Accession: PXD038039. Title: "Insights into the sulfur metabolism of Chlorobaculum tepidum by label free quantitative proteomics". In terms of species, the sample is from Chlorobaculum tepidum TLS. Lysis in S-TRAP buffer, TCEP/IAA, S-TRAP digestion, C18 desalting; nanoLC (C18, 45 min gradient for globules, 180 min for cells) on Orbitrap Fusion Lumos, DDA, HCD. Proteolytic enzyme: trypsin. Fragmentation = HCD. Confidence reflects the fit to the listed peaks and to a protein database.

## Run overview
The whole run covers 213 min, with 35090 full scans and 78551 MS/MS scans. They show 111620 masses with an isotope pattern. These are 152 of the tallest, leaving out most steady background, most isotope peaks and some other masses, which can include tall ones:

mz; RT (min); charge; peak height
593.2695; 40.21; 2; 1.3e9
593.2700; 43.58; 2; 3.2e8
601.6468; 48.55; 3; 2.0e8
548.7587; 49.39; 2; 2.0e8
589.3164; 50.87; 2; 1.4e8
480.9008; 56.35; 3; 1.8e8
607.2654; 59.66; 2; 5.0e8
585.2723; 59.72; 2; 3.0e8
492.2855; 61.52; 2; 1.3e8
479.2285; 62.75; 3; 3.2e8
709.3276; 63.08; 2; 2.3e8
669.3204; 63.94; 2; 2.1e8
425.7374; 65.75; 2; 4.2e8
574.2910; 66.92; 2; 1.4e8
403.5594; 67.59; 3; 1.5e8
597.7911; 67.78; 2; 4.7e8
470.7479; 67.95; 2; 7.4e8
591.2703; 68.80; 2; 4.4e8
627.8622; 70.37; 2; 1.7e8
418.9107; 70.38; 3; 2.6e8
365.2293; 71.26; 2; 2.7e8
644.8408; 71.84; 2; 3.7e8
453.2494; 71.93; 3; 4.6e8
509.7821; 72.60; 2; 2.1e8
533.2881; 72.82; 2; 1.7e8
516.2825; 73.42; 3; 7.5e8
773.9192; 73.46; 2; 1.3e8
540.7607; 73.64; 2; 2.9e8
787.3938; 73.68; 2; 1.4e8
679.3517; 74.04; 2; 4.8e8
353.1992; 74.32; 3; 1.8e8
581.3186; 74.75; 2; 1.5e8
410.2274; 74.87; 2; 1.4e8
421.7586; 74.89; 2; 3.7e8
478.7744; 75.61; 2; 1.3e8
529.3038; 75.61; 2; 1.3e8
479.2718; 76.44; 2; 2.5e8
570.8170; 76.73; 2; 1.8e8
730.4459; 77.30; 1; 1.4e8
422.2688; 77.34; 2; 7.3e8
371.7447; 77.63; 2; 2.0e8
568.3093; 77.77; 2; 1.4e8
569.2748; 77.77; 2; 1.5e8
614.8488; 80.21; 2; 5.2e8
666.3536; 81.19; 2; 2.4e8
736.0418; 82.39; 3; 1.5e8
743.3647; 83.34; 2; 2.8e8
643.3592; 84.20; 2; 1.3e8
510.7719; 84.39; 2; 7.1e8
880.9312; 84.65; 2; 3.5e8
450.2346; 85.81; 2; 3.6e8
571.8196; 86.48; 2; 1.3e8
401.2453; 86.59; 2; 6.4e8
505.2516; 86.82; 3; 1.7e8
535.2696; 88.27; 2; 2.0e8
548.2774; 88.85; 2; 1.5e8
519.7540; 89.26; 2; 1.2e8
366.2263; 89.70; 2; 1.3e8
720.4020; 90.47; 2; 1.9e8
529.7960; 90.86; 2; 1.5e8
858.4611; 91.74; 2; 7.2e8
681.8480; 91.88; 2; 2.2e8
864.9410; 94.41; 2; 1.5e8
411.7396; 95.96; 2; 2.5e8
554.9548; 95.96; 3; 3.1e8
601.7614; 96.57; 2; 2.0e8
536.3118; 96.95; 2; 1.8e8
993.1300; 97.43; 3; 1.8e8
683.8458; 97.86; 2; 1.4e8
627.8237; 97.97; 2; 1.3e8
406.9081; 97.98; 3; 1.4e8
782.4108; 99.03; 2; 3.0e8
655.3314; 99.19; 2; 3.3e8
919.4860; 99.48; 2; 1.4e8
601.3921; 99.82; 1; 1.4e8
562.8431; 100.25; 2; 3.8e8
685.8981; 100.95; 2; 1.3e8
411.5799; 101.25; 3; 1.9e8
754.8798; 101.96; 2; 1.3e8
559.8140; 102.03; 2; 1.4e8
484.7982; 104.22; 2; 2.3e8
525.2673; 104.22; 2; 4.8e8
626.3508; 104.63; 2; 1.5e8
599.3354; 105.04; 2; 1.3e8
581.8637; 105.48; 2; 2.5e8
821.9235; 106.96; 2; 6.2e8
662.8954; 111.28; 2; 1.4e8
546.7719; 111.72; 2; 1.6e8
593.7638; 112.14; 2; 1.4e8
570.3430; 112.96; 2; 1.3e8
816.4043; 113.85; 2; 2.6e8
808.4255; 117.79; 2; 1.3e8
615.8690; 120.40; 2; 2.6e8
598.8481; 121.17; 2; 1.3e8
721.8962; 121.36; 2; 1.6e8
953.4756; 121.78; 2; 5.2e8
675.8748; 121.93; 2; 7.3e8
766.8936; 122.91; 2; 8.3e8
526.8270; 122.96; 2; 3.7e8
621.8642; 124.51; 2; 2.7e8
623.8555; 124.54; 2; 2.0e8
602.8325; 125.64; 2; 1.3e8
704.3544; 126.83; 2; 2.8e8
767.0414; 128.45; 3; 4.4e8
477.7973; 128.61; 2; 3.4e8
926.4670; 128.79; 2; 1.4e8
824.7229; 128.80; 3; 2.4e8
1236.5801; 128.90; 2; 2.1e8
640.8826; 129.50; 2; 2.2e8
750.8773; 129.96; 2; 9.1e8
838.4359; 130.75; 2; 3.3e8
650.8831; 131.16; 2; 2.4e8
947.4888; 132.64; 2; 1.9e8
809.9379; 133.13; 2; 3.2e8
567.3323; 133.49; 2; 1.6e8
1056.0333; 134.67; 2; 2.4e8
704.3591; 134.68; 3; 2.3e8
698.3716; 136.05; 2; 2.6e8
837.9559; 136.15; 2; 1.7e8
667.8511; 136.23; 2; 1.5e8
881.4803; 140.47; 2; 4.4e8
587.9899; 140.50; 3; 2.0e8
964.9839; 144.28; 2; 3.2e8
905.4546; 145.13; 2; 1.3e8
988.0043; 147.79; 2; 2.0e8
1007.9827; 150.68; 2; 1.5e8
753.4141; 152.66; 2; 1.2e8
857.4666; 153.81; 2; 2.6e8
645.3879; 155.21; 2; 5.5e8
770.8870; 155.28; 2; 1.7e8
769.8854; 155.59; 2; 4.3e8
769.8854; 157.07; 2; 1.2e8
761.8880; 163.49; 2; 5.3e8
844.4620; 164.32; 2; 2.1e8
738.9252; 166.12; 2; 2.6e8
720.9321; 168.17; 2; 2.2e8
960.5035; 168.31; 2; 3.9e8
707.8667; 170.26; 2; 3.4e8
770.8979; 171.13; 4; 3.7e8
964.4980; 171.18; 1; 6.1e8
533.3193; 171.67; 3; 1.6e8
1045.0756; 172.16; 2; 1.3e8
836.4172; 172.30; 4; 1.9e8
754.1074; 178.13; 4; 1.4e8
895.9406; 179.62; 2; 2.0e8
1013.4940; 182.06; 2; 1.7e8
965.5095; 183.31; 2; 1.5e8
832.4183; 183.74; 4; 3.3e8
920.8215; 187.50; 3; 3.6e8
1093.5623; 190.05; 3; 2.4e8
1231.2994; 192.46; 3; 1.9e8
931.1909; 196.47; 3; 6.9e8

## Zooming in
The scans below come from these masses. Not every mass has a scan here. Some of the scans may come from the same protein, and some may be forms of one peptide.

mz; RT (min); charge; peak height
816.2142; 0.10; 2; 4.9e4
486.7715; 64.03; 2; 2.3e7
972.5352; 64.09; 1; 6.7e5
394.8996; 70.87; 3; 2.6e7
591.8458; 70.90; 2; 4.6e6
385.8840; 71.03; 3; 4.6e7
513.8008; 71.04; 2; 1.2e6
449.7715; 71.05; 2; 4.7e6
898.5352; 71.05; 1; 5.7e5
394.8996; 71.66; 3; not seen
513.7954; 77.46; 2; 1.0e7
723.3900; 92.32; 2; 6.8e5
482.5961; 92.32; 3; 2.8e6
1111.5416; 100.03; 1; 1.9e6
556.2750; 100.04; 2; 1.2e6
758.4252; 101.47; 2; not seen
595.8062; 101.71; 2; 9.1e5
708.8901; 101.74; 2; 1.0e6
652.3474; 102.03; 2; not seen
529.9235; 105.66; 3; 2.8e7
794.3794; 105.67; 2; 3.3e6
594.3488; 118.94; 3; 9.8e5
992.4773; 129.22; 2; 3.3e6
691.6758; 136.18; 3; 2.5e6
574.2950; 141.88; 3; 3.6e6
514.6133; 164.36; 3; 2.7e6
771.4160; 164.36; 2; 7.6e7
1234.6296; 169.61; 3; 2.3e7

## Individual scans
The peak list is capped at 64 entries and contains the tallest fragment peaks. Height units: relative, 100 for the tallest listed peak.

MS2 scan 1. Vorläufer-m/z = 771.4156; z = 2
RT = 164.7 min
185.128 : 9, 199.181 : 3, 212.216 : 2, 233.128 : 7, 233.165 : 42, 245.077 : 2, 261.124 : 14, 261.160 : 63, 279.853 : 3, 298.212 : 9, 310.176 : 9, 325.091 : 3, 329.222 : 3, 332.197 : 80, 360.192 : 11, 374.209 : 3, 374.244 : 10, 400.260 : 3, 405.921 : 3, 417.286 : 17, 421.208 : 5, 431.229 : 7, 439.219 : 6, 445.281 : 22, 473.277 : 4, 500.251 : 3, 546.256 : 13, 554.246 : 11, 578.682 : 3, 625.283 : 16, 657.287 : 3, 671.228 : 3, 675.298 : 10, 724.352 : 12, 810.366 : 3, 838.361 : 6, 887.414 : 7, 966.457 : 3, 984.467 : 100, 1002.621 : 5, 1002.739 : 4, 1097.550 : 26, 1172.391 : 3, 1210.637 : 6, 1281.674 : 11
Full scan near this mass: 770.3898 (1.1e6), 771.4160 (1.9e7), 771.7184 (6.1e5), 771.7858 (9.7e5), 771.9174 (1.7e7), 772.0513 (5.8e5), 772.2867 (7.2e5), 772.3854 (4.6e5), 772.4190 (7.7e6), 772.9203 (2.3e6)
Best match: FLAIIPYVADEYK
Assignment confidence: 0.99
Protein: Small ribosomal subunit protein bS18 (rpsR, Q8KAM3)
Labelled peaks: 310.176: y2+, 439.219: y3+, 554.246: y4+, 625.283: y5+, 724.352: y6+, 887.414: y7+, 984.467: y8+, 1097.550: y9+, 1210.637: y10+, 1281.674: y11+, 261.160: b2+, 332.197: b3+, 445.281: b4+, 421.208: y3-H2O+, 966.457: y8-H2O+, 233.165: a2+, 417.286: a4+, 185.128: int(LA), 233.128: int(PY-CO), 245.077: int(DE), 261.124: int(PY), 298.212: int(LAI), 360.192: int(PYV), 374.209: int(IPY), 431.229: int(PYVA), 473.277: int(IPYV), 546.256: int(PYVAD), 675.298: int(PYVADE)

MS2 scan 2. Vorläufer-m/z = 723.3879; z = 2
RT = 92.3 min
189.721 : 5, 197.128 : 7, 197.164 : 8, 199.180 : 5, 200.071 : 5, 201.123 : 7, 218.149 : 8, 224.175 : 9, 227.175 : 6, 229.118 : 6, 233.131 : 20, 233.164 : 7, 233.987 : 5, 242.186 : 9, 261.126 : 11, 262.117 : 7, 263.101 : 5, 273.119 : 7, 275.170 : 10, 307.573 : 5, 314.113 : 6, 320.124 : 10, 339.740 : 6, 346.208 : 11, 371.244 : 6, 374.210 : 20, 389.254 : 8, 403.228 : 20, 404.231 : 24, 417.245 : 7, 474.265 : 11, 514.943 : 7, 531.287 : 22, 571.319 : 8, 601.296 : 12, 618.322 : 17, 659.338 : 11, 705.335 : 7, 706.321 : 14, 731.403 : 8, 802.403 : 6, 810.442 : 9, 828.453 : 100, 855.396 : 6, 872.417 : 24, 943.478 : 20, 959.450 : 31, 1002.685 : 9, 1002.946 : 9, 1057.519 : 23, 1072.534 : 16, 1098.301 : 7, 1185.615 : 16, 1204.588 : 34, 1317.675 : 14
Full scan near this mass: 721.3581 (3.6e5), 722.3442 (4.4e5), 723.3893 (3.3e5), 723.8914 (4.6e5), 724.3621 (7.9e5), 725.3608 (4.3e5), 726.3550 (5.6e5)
Best match: KLFNDPSLGGAAGAK
Assignment confidence: 0.99
Protein: C-type cytochrome, putative (CT0188, Q8KFY2)
Labelled peaks: 218.149: y2+, 275.170: y3+, 346.208: y4+, 417.245: y5+, 474.265: y6+, 531.287: y7+, 731.403: y9+, 828.453: y10+, 943.478: y11+, 1057.519: y12+, 1204.588: y13+, 1317.675: y14+, 659.338: y14++, 242.186: b2+, 389.254: b3+, 618.322: b5+, 802.403: b7+, 201.123: y2-NH3+, 810.442: y10-H2O+, 224.175: b2-H2O+, 371.244: b3-H2O+, 601.296: b5-NH3+, 262.117: int(FN)

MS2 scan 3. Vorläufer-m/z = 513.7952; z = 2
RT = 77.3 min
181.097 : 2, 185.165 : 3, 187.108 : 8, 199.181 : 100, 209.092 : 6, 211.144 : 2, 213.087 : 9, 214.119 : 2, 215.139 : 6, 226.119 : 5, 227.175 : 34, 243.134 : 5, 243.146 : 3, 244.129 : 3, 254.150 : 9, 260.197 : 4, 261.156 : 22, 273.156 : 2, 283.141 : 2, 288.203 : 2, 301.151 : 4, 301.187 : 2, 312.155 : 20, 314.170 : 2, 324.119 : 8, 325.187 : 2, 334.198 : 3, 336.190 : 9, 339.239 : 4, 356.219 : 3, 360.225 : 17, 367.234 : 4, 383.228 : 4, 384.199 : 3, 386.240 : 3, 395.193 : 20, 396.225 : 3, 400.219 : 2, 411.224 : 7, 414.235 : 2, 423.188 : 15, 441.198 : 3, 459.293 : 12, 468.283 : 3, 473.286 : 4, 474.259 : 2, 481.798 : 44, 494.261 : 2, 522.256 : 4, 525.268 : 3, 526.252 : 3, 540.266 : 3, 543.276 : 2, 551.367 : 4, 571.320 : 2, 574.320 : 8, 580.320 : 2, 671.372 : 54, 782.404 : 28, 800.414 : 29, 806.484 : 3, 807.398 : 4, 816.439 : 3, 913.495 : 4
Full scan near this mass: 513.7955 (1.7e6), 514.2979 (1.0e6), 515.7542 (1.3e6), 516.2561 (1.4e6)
Best match: LIEPDVVNK
Assignment confidence: 0.99
Protein: Uncharacterized protein (CT1900, Q8KB89)
Labelled peaks: 261.156: y2+, 360.225: y3+, 459.293: y4+, 574.320: y5+, 671.372: y6+, 336.190: y6++, 800.414: y7+, 913.495: y8+, 227.175: b2+, 356.219: b3+, 243.146: y2-H2O+, 244.129: y2-NH3+, 782.404: y7-H2O+, 199.181: a2+, 213.087: int(PD), 214.119: int(VN), 215.139: int(IE-CO), 243.134: int(IE), 312.155: int(PDV), 314.170: int(DVV), 411.224: int(PDVV), 441.198: int(EPDV), 525.268: int(PDVVN)

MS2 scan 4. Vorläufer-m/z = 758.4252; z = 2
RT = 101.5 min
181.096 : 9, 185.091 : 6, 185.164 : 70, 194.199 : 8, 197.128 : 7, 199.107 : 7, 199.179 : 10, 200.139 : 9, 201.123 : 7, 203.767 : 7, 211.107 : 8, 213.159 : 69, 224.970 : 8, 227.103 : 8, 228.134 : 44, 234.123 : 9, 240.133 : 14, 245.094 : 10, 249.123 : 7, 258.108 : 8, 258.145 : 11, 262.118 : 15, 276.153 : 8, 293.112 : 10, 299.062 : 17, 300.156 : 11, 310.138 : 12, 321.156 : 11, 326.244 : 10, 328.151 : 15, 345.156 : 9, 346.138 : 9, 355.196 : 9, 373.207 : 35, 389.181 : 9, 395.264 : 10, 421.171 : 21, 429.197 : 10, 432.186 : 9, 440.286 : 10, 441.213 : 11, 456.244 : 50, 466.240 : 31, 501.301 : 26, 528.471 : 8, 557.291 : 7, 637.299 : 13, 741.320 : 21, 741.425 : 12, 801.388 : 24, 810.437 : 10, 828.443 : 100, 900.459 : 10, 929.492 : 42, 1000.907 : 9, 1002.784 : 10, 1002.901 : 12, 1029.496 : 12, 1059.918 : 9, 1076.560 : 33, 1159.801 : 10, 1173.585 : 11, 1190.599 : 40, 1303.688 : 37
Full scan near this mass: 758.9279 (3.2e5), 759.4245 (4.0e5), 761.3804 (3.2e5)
Best match: VLLNFTPTEKPEK
Assignment confidence: 0.99
Protein: Uncharacterized protein (CT1900, Q8KB89)
Labelled peaks: 276.153: y2+, 373.207: y3+, 501.301: y4+, 828.443: y7+, 929.492: y8+, 1076.560: y9+, 1190.599: y10+, 1303.688: y11+, 213.159: b2+, 326.244: b3+, 440.286: b4+, 258.145: y2-H2O+, 355.196: y3-H2O+, 810.437: y7-H2O+, 456.244: y8-H2O++, 1173.585: y10-NH3+, 185.164: a2+, 181.096: int(TP-H2O), 199.107: int(TP), 200.139: int(LN-CO), 227.103: int(PE), 228.134: int(LN), 234.123: int(NF-CO), 249.123: int(FT), 262.118: int(NF), 300.156: int(TPT), 310.138: int(PTE-H2O), 328.151: int(PTE), 429.197: int(TPTE)

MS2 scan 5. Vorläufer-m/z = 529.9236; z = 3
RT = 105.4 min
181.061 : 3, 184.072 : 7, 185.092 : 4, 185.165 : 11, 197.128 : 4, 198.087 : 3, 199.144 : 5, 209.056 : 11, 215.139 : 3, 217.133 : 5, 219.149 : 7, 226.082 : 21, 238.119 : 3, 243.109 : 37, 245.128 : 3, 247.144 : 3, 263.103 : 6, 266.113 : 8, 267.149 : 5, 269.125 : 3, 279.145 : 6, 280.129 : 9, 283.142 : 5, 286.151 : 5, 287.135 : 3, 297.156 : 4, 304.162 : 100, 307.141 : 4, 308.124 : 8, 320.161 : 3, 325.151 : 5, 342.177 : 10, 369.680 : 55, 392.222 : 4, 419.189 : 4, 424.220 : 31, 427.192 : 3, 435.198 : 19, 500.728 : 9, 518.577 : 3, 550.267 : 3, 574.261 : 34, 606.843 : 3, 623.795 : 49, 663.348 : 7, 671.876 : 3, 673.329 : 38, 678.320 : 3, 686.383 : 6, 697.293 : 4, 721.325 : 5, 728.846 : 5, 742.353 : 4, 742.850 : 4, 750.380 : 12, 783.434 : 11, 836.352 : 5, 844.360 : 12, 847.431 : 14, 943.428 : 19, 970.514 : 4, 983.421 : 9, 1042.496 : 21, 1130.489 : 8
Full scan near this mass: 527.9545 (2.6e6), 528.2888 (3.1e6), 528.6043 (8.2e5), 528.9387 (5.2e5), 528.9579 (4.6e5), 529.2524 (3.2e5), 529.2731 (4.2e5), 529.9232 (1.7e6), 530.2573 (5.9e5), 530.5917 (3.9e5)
Best match: NQVVFFDYRDER
Assignment confidence: 0.99
Protein: Small ribosomal subunit protein bS18 (rpsR, Q8KAM3)
Labelled peaks: 304.162: y2+, 419.189: y3+, 369.680: y5++, 427.192: y6++, 500.728: y7++, 574.261: y8++, 623.795: y9++, 673.329: y10++, 243.109: b2+, 342.177: b3+, 286.151: y2-H2O+, 287.135: y2-NH3+, 279.145: y4-H2O++, 721.325: y5-NH3+, 836.352: y6-NH3+, 983.421: y7-NH3+, 1130.489: y8-NH3+, 728.846: y11-NH3++, 226.082: b2-NH3+, 325.151: b3-NH3+, 424.220: b4-NH3+, 199.144: int(VV), 219.149: int(VF-CO), 247.144: int(VF), 263.103: int(FD), 435.198: int(DYR)

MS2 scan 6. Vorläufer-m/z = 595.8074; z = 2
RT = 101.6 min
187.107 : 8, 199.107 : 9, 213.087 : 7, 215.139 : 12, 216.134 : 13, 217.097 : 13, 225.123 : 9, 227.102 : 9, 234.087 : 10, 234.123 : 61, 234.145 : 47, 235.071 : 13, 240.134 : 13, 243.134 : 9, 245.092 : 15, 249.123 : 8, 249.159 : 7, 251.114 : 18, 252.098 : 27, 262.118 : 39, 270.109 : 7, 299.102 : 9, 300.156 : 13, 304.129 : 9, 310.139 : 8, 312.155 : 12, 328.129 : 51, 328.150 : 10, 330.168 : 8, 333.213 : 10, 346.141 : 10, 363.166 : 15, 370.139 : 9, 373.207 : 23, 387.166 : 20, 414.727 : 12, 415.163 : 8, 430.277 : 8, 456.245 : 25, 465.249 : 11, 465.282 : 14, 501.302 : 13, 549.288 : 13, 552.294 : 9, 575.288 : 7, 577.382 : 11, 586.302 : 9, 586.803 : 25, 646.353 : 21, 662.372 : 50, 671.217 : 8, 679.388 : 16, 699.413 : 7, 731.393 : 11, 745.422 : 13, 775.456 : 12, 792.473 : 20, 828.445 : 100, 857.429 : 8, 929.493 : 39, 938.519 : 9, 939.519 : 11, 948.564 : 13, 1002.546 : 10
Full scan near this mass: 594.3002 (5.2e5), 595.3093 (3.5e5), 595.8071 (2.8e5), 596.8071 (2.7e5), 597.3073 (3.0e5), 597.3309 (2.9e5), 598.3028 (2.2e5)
Relative to scan 4, this peptide measures about 325.24 Da lighter. Shared peaks include scan 4's y3+, y4+, y7+ and y8+.
Best match: NFTPTEKPEK
Assignment confidence: 0.99
Protein: Uncharacterized protein (CT1900, Q8KB89)
Labelled peaks: 373.207: y3+, 501.302: y4+, 731.393: y6+, 828.445: y7+, 414.727: y7++, 929.493: y8+, 465.249: y8++, 262.118: b2+, 363.166: b3+, 456.245: y8-H2O++, 245.092: b2-NH3+, 346.141: b3-NH3+, 234.123: a2+, 586.803: precursor-H2O++, 300.156: int(TPT), 310.139: int(PTE-H2O), 328.150: int(PTE)

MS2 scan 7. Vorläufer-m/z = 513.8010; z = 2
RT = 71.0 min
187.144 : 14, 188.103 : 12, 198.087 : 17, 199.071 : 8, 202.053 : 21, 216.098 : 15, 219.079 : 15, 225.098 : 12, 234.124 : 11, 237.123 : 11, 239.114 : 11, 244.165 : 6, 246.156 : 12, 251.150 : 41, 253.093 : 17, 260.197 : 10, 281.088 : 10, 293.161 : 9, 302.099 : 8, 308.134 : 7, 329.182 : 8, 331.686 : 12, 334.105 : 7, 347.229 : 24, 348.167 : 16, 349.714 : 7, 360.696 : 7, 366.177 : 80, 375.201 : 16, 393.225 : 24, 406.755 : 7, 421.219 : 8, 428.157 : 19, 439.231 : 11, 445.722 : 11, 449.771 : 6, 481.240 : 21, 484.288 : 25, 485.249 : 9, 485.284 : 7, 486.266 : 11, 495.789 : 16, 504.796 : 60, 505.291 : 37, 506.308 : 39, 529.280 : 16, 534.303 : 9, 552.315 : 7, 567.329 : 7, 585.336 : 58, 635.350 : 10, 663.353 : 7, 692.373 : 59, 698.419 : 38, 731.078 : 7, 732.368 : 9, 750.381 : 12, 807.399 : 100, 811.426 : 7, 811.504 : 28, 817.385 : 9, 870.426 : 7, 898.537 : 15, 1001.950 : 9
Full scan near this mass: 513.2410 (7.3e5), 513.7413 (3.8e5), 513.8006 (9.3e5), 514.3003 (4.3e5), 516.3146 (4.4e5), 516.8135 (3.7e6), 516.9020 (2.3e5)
Best match: QSLLTHSIK
Assignment confidence: 0.99
Protein: Small ribosomal subunit protein bS18 (rpsR, Q8KAM3)
Labelled peaks: 260.197: y2+, 347.229: y3+, 484.288: y4+, 585.336: y5+, 698.419: y6+, 349.714: y6++, 811.504: y7+, 898.537: y8+, 449.771: y8++, 216.098: b2+, 329.182: b3+, 567.329: y5-H2O+, 198.087: b2-H2O+, 199.071: b2-NH3+, 331.686: b6-H2O++, 750.381: b7-NH3+, 375.201: b7-H2O++, 188.103: a2+, 504.796: precursor-H2O++, 505.291: precursor-NH3++, 439.231: int(LTHS)

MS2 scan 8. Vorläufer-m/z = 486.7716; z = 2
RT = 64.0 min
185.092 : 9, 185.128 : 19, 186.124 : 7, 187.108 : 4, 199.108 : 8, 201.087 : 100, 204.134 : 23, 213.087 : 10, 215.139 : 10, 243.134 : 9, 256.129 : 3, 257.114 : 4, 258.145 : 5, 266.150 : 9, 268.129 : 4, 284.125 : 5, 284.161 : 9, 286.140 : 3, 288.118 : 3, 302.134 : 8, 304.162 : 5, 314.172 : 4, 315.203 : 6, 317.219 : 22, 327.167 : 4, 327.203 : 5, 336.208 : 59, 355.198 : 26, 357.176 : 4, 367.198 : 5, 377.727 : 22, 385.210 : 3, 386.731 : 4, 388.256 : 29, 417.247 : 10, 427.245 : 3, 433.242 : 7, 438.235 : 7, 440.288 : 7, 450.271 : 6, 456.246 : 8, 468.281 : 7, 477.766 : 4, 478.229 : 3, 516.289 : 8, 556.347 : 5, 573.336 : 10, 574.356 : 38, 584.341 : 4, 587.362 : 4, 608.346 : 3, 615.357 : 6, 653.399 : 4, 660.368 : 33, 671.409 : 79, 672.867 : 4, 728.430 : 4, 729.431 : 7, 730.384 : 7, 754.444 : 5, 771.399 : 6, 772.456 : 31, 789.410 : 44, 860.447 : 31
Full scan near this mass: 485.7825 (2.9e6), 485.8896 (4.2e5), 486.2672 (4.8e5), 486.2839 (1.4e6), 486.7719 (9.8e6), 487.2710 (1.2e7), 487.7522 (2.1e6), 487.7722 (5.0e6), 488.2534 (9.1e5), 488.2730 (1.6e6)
Best match: AETPSVALGK
Assignment confidence: 0.99
Protein: C-type cytochrome, putative (CT0188, Q8KFY2)
Labelled peaks: 204.134: y2+, 317.219: y3+, 388.256: y4+, 574.356: y6+, 671.409: y7+, 336.208: y7++, 772.456: y8+, 386.731: y8++, 201.087: b2+, 302.134: b3+, 186.124: y2-H2O+, 187.108: y2-NH3+, 556.347: y6-H2O+, 653.399: y7-H2O+, 327.203: y7-H2O++, 754.444: y8-H2O+, 377.727: y8-H2O++, 284.125: b3-H2O+, 477.766: precursor-H2O++, 185.092: int(PS), 185.128: int(AL), 199.108: int(TP), 258.145: int(SVA), 266.150: int(PSV-H2O), 268.129: int(TPS-H2O), 284.161: int(PSV), 286.140: int(TPS), 355.198: int(PSVA), 385.210: int(TPSV), 468.281: int(PSVAL)

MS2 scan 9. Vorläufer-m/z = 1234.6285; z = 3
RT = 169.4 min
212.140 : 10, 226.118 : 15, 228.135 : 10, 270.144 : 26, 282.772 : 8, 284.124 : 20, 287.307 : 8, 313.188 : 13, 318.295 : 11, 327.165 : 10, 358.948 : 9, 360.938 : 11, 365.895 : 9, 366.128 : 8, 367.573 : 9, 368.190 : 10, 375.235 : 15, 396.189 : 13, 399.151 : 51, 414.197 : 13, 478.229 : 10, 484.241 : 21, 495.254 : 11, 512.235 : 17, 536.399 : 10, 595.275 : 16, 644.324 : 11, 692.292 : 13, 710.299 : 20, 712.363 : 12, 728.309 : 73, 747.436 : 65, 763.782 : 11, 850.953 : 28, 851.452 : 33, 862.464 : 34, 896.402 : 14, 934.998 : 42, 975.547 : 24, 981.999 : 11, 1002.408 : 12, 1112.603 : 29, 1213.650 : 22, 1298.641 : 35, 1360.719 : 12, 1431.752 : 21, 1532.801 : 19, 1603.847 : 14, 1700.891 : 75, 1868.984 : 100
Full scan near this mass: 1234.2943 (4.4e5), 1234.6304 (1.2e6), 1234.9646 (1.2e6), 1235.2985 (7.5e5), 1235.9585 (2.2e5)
Best match: not identified
Seems to contain ions of: GSVTSVQAIYVPADDLTDPAPATAFTHLDATTVLSR, 3+, precursor 1234.29. Ions: 375.235: y3+, 747.436: y7+, 862.464: y8+, 975.547: y9+, 1112.603: y10+, 1213.650: y11+, 1360.719: y12+, 1431.752: y13+, 1532.801: y14+, 1603.847: y15+, 1700.891: y16+, 1868.984: y18+

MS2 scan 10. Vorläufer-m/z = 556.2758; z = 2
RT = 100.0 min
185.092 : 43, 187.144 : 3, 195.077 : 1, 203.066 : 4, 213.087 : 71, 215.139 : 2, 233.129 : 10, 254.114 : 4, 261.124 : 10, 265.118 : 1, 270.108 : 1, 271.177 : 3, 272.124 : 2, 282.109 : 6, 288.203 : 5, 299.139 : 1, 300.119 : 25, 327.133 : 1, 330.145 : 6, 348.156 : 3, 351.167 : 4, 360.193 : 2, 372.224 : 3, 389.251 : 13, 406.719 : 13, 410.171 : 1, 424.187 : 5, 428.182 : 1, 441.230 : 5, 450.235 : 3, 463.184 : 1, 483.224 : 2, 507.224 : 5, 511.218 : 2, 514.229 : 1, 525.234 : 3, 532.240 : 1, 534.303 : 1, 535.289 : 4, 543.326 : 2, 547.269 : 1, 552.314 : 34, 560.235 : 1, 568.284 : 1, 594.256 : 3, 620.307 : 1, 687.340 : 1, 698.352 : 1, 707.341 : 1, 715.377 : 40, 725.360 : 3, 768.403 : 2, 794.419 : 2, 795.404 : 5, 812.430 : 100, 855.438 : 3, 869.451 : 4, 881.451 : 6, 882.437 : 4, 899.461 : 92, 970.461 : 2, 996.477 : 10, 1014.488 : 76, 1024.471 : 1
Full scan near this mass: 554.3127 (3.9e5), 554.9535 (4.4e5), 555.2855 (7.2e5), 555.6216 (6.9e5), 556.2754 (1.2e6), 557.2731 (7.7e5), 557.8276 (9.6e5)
Best match: PDSPYYTIR
Assignment confidence: 0.99
Protein: Uncharacterized protein (CT1900, Q8KB89)
Labelled peaks: 288.203: y2+, 389.251: y3+, 552.314: y4+, 715.377: y5+, 812.430: y6+, 406.719: y6++, 899.461: y7+, 450.235: y7++, 1014.488: y8+, 213.087: b2+, 300.119: b3+, 560.235: b5+, 271.177: y2-NH3+, 372.224: y3-NH3+, 534.303: y4-H2O+, 535.289: y4-NH3+, 698.352: y5-NH3+, 794.419: y6-H2O+, 795.404: y6-NH3+, 881.451: y7-H2O+, 882.437: y7-NH3+, 441.230: y7-H2O++, 996.477: y8-H2O+, 195.077: b2-H2O+, 282.109: b3-H2O+, 185.092: a2+, 272.124: a3+, 532.240: a5+, 547.269: precursor-H2O++, 187.144: int(TI-CO), 203.066: int(DS), 215.139: int(TI), 233.129: int(PY-CO), 261.124: int(PY), 265.118: int(YT), 299.139: int(YY-CO), 327.133: int(YY), 330.145: int(SPY-H2O), 348.156: int(SPY), 410.171: int(YYT-H2O), 424.187: int(PYY), 428.182: int(YYT), 463.184: int(DSPY), 511.218: int(SPYY), 525.234: int(PYYT)

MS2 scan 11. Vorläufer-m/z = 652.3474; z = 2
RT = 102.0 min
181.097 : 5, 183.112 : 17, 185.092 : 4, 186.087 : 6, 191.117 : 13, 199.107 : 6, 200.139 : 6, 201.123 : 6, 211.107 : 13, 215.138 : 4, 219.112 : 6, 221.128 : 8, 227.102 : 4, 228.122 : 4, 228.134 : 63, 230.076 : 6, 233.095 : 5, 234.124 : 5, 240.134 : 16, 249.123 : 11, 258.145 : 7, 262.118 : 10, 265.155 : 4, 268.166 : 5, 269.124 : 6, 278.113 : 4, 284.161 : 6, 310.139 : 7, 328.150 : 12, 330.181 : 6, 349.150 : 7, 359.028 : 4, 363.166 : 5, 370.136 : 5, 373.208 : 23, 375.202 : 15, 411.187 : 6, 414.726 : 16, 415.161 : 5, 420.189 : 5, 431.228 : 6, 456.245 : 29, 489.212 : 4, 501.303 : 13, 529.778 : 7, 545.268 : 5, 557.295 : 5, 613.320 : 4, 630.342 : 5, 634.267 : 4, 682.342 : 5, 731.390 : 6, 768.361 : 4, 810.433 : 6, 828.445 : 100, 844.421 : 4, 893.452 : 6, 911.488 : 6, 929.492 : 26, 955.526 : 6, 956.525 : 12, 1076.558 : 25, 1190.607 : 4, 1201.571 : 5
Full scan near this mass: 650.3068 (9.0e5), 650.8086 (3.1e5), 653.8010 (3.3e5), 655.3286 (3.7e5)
Relative to scan 6, this peptide measures about 113.08 Da heavier. Recurring here: scan 6's y3+, y4+, y6+, y7+, y7++ and y8+. Moved by the same mass: that scan's b2+ to 375.202 (b3+ here).
Best match: LNFTPTEKPEK
Assignment confidence: 0.99
Protein: Uncharacterized protein (CT1900, Q8KB89)
Labelled peaks: 373.208: y3+, 501.303: y4+, 630.342: y5+, 731.390: y6+, 828.445: y7+, 414.726: y7++, 929.492: y8+, 1076.558: y9+, 1190.607: y10+, 228.134: b2+, 375.202: b3+, 258.145: y2-H2O+, 613.320: y5-NH3+, 810.433: y7-H2O+, 911.488: y8-H2O+, 456.245: y8-H2O++, 529.778: y9-H2O++, 211.107: b2-NH3+, 200.139: a2+, 181.097: int(TP-H2O), 199.107: int(TP), 221.128: int(FT-CO), 227.102: int(PE), 234.124: int(NF-CO), 249.123: int(FT), 262.118: int(NF), 310.139: int(PTE-H2O), 328.150: int(PTE), 363.166: int(NFT), 682.342: int(PTEKPE)

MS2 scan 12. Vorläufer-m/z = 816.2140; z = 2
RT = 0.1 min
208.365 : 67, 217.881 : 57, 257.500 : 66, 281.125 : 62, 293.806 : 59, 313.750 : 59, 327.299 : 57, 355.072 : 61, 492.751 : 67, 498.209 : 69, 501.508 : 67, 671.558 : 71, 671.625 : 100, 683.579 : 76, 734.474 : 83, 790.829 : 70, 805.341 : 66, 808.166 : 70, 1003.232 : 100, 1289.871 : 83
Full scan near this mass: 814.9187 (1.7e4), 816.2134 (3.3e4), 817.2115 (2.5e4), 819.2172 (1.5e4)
Best match: no reliable match

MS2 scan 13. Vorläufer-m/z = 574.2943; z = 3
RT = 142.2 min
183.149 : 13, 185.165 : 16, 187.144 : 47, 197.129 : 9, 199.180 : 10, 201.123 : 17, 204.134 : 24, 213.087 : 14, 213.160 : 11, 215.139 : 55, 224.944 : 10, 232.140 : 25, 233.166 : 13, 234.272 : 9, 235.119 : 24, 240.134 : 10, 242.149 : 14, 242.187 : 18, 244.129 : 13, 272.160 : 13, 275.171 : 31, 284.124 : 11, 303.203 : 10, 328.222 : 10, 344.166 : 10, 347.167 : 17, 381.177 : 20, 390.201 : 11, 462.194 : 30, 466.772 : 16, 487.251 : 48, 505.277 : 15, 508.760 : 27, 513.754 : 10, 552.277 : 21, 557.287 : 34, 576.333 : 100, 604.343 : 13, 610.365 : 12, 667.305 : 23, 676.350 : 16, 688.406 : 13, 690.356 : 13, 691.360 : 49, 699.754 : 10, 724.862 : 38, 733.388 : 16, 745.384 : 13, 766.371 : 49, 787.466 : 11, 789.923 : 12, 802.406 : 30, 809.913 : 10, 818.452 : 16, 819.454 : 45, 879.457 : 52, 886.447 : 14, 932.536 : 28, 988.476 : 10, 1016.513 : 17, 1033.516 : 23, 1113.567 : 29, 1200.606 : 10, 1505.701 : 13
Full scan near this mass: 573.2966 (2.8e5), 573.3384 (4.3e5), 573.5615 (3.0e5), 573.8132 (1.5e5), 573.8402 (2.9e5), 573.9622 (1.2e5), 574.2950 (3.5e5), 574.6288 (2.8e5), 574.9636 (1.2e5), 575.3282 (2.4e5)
Best match: KGFTAVEWGGILDDGR
Assignment confidence: 0.90
Protein: Uncharacterized protein (CT1900, Q8KB89)
Labelled peaks: 232.140: y2+, 347.167: y3+, 462.194: y4+, 745.384: y7+, 802.406: y8+, 988.476: y9+, 505.277: b5+, 604.343: b6+, 733.388: b7+, 1033.516: b10+
Looks chimeric with: TGLFTSPHLVDFTER, 3+, precursor 573.96. Ions: 272.160: b3+, 552.277: y4+, 667.305: y5+, 766.371: y6+, 879.457: y7+, 1016.513: y8+, 1113.567: y9+, 1200.606: y10+

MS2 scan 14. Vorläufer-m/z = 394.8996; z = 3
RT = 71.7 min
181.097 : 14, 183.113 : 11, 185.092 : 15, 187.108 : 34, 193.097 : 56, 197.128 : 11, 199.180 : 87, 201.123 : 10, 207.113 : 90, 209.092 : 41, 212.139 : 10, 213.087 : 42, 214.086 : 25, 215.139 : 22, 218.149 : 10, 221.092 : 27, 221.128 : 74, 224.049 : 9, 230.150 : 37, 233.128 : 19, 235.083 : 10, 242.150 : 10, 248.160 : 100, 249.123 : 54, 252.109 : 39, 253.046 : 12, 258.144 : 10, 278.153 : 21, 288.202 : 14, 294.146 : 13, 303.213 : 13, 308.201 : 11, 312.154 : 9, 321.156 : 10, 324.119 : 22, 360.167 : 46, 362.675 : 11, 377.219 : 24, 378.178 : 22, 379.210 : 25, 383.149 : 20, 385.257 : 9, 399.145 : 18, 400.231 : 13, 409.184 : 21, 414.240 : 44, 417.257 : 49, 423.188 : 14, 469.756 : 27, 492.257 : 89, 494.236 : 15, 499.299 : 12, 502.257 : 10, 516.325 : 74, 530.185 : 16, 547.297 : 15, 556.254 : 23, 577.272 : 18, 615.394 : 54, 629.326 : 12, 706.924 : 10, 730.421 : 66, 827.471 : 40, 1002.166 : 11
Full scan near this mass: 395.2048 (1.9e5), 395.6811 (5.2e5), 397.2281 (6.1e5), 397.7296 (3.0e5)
Relative to scan 3, the neutral mass is about 156.10 Da heavier. Shifted by that mass: scan 3's y2+ to 417.257 (y3+ here), y3+ to 516.325 (y4+ here), y4+ to 615.394 (y5+ here), y5+ to 730.421 (y6+ here), y6+ to 827.471 (y7+ here).
Best match: LIEPDVVNKR
Assignment confidence: 0.99
Protein: Uncharacterized protein (CT1900, Q8KB89)
Labelled peaks: 303.213: y2+, 417.257: y3+, 516.325: y4+, 615.394: y5+, 308.201: y5++, 730.421: y6+, 827.471: y7+, 414.240: y7++, 400.231: y3-NH3+, 499.299: y4-NH3+, 469.756: y8-H2O++, 199.180: a2+, 312.154: int(PDV)

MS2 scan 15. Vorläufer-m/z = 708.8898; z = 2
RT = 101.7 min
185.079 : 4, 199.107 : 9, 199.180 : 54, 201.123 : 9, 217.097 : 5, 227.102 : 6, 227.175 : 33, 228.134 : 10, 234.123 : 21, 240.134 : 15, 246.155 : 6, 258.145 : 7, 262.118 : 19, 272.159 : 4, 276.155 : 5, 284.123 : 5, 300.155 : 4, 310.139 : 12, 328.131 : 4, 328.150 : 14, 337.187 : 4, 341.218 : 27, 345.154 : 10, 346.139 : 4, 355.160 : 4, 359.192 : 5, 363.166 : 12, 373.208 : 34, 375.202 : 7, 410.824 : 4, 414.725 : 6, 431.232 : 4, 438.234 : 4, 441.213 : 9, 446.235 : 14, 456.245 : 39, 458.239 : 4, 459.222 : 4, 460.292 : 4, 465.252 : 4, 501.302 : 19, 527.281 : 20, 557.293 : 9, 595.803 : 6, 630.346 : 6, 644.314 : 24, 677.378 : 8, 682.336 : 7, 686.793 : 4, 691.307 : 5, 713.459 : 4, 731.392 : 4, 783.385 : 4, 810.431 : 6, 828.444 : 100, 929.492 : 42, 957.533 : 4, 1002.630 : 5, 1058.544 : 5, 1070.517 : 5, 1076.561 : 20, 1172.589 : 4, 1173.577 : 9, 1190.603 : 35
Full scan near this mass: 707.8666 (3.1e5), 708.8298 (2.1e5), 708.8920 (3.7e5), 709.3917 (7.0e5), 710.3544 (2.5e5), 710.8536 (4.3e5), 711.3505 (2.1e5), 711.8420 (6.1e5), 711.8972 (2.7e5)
Relative to scan 4, the neutral mass is about 99.07 Da lighter. Shared peaks include scan 4's y2+, y3+, y4+, y7+, y8+, y9+ and y10+. Moved by the same mass: that scan's b3+ to 227.175 (b2+ here), b4+ to 341.218 (b3+ here).
Best match: LLNFTPTEKPEK
Assignment confidence: 0.99
Protein: Uncharacterized protein (CT1900, Q8KB89)
Labelled peaks: 276.155: y2+, 373.208: y3+, 501.302: y4+, 630.346: y5+, 731.392: y6+, 828.444: y7+, 414.725: y7++, 929.492: y8+, 465.252: y8++, 1076.561: y9+, 1190.603: y10+, 595.803: y10++, 227.175: b2+, 341.218: b3+, 258.145: y2-H2O+, 810.431: y7-H2O+, 456.245: y8-H2O++, 1058.544: y9-H2O+, 1172.589: y10-H2O+, 1173.577: y10-NH3+, 199.180: a2+, 199.107: int(TP), 227.102: int(PE), 228.134: int(LN), 234.123: int(NF-CO), 262.118: int(NF), 300.155: int(TPT), 310.139: int(PTE-H2O), 328.150: int(PTE), 345.154: int(NFT-H2O), 359.192: int(TEK), 363.166: int(NFT), 375.202: int(LNF), 682.336: int(PTEKPE)

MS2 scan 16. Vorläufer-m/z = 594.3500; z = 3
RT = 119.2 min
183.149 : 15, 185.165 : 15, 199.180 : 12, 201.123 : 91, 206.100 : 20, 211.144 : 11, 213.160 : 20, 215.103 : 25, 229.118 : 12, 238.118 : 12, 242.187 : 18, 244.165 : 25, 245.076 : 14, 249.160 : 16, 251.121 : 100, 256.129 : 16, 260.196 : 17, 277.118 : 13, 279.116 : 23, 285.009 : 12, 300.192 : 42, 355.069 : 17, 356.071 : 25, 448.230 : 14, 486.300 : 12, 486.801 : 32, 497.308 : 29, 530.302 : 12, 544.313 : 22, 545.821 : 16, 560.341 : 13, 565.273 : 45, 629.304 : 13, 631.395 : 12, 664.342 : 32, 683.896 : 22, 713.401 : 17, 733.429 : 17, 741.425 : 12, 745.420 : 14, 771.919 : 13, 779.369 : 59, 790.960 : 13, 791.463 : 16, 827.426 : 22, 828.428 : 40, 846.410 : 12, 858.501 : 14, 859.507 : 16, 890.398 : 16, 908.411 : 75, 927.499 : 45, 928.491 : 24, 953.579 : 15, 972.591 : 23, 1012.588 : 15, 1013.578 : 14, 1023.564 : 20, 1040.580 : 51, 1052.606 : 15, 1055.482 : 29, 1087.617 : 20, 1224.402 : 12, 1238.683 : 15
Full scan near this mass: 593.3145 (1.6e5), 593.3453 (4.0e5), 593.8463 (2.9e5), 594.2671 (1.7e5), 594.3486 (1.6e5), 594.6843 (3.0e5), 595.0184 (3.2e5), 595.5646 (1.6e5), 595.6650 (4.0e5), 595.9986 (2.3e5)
Best match: SLVLYHQSLKPASIKP
Assignment confidence: 0.90
Protein: C-type cytochrome, putative (CT0188, Q8KFY2)
Labelled peaks: 244.165: y2+, 741.425: y13++, 790.960: y14++, 201.123: b2+, 300.192: b3+, 713.401: b6+, 928.491: b8+, 497.308: y5-H2O+, 249.160: y5-H2O++, 1023.564: b9-H2O+, 791.463: y14++ 13C
Looks chimeric with: MFEDVFNER, 2+, precursor 593.77. Ions: 279.116: b2+, 565.273: y4+, 664.342: y5+, 779.369: y6+, 908.411: y7+, 1055.482: y8+

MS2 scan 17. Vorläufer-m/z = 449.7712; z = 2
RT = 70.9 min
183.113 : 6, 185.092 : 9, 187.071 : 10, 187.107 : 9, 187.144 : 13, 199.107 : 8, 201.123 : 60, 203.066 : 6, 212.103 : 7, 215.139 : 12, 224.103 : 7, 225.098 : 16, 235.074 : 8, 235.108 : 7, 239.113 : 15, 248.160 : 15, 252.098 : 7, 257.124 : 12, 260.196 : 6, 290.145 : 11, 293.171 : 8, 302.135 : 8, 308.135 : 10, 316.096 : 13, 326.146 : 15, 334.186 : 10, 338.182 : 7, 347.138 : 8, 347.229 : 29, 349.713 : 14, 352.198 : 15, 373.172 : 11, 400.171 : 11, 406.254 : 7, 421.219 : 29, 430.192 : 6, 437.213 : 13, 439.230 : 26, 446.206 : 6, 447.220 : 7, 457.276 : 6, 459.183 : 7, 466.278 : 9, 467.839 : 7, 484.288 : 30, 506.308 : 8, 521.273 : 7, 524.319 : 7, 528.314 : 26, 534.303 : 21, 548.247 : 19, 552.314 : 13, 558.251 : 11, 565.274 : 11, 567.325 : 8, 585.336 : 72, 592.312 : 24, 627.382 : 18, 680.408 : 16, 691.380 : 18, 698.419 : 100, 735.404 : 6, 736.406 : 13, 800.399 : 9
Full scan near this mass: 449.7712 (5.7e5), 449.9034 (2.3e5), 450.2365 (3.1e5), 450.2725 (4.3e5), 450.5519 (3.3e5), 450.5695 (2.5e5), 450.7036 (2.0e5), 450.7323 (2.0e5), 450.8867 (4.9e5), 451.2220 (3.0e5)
Compared with scan 7, the neutral mass is about 128.06 Da lighter. The two peak together, so the shorter may have broken off the longer in the ion source. Recurring here: that scan's y2+, y3+, y4+, y5+, y6+ and y6++. Moved by the same mass: scan 7's b3+ to 201.123 (b2+ here).
Best match: SLLTHSIK
Assignment confidence: 0.99
Protein: Small ribosomal subunit protein bS18 (rpsR, Q8KAM3)
Labelled peaks: 260.196: y2+, 347.229: y3+, 484.288: y4+, 585.336: y5+, 293.171: y5++, 698.419: y6+, 349.713: y6++, 406.254: y7++, 201.123: b2+, 552.314: b5+, 466.278: y4-H2O+, 567.325: y5-H2O+, 680.408: y6-H2O+, 183.113: b2-H2O+, 534.303: b5-H2O+, 524.319: a5+, 187.144: int(LT-CO), 215.139: int(LT), 225.098: int(HS), 239.113: int(TH), 308.135: int(THS-H2O), 326.146: int(THS), 334.186: int(LTH-H2O), 338.182: int(HSI), 352.198: int(LTH), 439.230: int(LTHS)

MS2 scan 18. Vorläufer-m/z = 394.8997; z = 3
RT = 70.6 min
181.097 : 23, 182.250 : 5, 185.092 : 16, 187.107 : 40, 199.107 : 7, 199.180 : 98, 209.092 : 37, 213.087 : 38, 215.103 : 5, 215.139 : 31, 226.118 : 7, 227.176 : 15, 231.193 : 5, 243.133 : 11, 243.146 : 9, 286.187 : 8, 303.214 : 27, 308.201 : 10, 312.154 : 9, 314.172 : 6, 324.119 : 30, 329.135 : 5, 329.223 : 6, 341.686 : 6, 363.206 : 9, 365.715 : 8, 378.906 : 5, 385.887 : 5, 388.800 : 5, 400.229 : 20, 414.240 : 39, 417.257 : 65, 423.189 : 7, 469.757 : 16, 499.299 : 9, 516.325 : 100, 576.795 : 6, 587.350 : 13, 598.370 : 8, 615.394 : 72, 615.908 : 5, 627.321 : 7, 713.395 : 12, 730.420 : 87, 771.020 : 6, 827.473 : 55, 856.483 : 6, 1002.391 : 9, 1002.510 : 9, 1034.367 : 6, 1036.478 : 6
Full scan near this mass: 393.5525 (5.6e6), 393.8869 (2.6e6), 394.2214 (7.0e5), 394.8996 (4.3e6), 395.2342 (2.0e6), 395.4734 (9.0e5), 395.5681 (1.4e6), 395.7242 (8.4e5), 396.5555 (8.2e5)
The same precursor as scan 14. Shared peaks include scan 14's y2+, y3+, y4+, y5+, y5++, y6+, y7+ and y7++.
Best match: LIEPDVVNKR
Assignment confidence: 0.99
Protein: Uncharacterized protein (CT1900, Q8KB89)
Labelled peaks: 303.214: y2+, 417.257: y3+, 516.325: y4+, 615.394: y5+, 308.201: y5++, 730.420: y6+, 365.715: y6++, 827.473: y7+, 414.240: y7++, 227.176: b2+, 286.187: y2-NH3+, 400.229: y3-NH3+, 499.299: y4-NH3+, 598.370: y5-NH3+, 713.395: y6-NH3+, 469.757: y8-H2O++, 199.180: a2+, 185.092: int(PD-CO), 187.107: int(DV-CO), 213.087: int(PD), 215.103: int(DV), 215.139: int(IE-CO), 243.133: int(IE), 243.146: int(NK), 312.154: int(PDV), 314.172: int(DVV)

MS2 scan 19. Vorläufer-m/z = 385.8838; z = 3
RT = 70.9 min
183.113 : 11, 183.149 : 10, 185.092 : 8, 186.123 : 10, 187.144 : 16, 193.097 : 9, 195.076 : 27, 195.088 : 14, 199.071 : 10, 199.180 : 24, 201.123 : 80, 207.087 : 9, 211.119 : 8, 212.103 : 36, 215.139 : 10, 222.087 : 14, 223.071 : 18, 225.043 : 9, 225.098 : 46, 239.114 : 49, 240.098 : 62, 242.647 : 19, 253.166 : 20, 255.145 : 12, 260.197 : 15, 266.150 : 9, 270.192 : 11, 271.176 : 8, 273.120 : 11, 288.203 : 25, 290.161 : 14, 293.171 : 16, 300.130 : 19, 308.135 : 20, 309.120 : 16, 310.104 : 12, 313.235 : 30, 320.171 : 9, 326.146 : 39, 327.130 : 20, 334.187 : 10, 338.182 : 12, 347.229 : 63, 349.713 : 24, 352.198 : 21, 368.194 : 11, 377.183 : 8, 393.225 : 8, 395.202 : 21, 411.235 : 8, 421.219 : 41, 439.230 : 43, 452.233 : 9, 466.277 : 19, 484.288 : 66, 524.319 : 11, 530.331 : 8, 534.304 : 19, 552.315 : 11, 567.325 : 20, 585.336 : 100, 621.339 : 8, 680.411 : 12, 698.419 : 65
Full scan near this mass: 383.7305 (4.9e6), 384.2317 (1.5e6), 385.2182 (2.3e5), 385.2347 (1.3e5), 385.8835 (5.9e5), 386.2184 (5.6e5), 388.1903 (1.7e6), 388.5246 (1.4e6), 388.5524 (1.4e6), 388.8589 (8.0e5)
Relative to scan 7, the neutral mass is about 129.04 Da heavier. The two peak together, so the shorter may have broken off the longer in the ion source. The peaks in common include that scan's y2+, y3+, y4+, y5+, y6+ and y6++.
Best match: EQSLLTHSIK
Assignment confidence: 0.99
Protein: Small ribosomal subunit protein bS18 (rpsR, Q8KAM3)
Labelled peaks: 260.197: y2+, 347.229: y3+, 484.288: y4+, 242.647: y4++, 585.336: y5+, 293.171: y5++, 698.419: y6+, 349.713: y6++, 466.277: y4-H2O+, 567.325: y5-H2O+, 680.411: y6-H2O+, 240.098: b2-H2O+, 327.130: b3-H2O+, 308.135: int(THS-H2O), 320.171: int(HSI-H2O), 326.146: int(THS), 334.187: int(LTH-H2O), 338.182: int(HSI), 352.198: int(LTH), 439.230: int(LTHS)

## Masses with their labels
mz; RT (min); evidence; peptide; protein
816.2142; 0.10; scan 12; no label; -
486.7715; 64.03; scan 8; AETPSVALGK; C-type cytochrome, putative (Q8KFY2)
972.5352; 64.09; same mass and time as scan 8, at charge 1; AETPSVALGK; C-type cytochrome, putative (Q8KFY2)
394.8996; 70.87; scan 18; LIEPDVVNKR; Uncharacterized protein (Q8KB89)
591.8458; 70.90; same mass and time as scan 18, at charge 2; LIEPDVVNKR; Uncharacterized protein (Q8KB89)
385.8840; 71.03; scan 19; EQSLLTHSIK; rpsR
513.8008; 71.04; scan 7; QSLLTHSIK; rpsR
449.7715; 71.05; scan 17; SLLTHSIK; rpsR
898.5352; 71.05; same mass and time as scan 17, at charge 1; SLLTHSIK; rpsR
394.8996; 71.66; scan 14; LIEPDVVNKR; Uncharacterized protein (Q8KB89)
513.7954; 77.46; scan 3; LIEPDVVNK; Uncharacterized protein (Q8KB89)
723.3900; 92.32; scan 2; KLFNDPSLGGAAGAK; C-type cytochrome, putative (Q8KFY2)
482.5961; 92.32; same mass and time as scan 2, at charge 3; KLFNDPSLGGAAGAK; C-type cytochrome, putative (Q8KFY2)
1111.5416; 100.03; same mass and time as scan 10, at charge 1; PDSPYYTIR; Uncharacterized protein (Q8KB89)
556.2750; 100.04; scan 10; PDSPYYTIR; Uncharacterized protein (Q8KB89)
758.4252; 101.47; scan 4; VLLNFTPTEKPEK; Uncharacterized protein (Q8KB89)
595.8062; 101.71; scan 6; NFTPTEKPEK; Uncharacterized protein (Q8KB89)
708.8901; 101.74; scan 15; LLNFTPTEKPEK; Uncharacterized protein (Q8KB89)
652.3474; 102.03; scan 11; LNFTPTEKPEK; Uncharacterized protein (Q8KB89)
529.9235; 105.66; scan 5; NQVVFFDYRDER; rpsR
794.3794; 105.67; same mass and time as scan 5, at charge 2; NQVVFFDYRDER; rpsR
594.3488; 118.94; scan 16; SLVLYHQSLKPASIKP; C-type cytochrome, putative (Q8KFY2)
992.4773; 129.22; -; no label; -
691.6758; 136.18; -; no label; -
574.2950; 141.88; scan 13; KGFTAVEWGGILDDGR; Uncharacterized protein (Q8KB89)
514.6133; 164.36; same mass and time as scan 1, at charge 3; FLAIIPYVADEYK; rpsR
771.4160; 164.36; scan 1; FLAIIPYVADEYK; rpsR
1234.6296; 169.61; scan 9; no label; -

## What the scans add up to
- Scans 1, 5, 7, 17 and 19: 5 peptides of Small ribosomal subunit protein bS18 (rpsR, Q8KAM3). These scans cover residues 14-25, 49-58 and 62-74 of its 74 residues.
- Scans 2, 8 and 16: 3 peptides of C-type cytochrome, putative (CT0188, Q8KFY2). These scans cover residues 56-80 and 127-142 of its 142 residues.
- Scans 3, 4, 6, 10, 11, 13, 14, 15 and 18: 8 peptides of Uncharacterized protein (CT1900, Q8KB89). These scans cover residues 303-321, 336-348 and 360-375 of its 381 residues.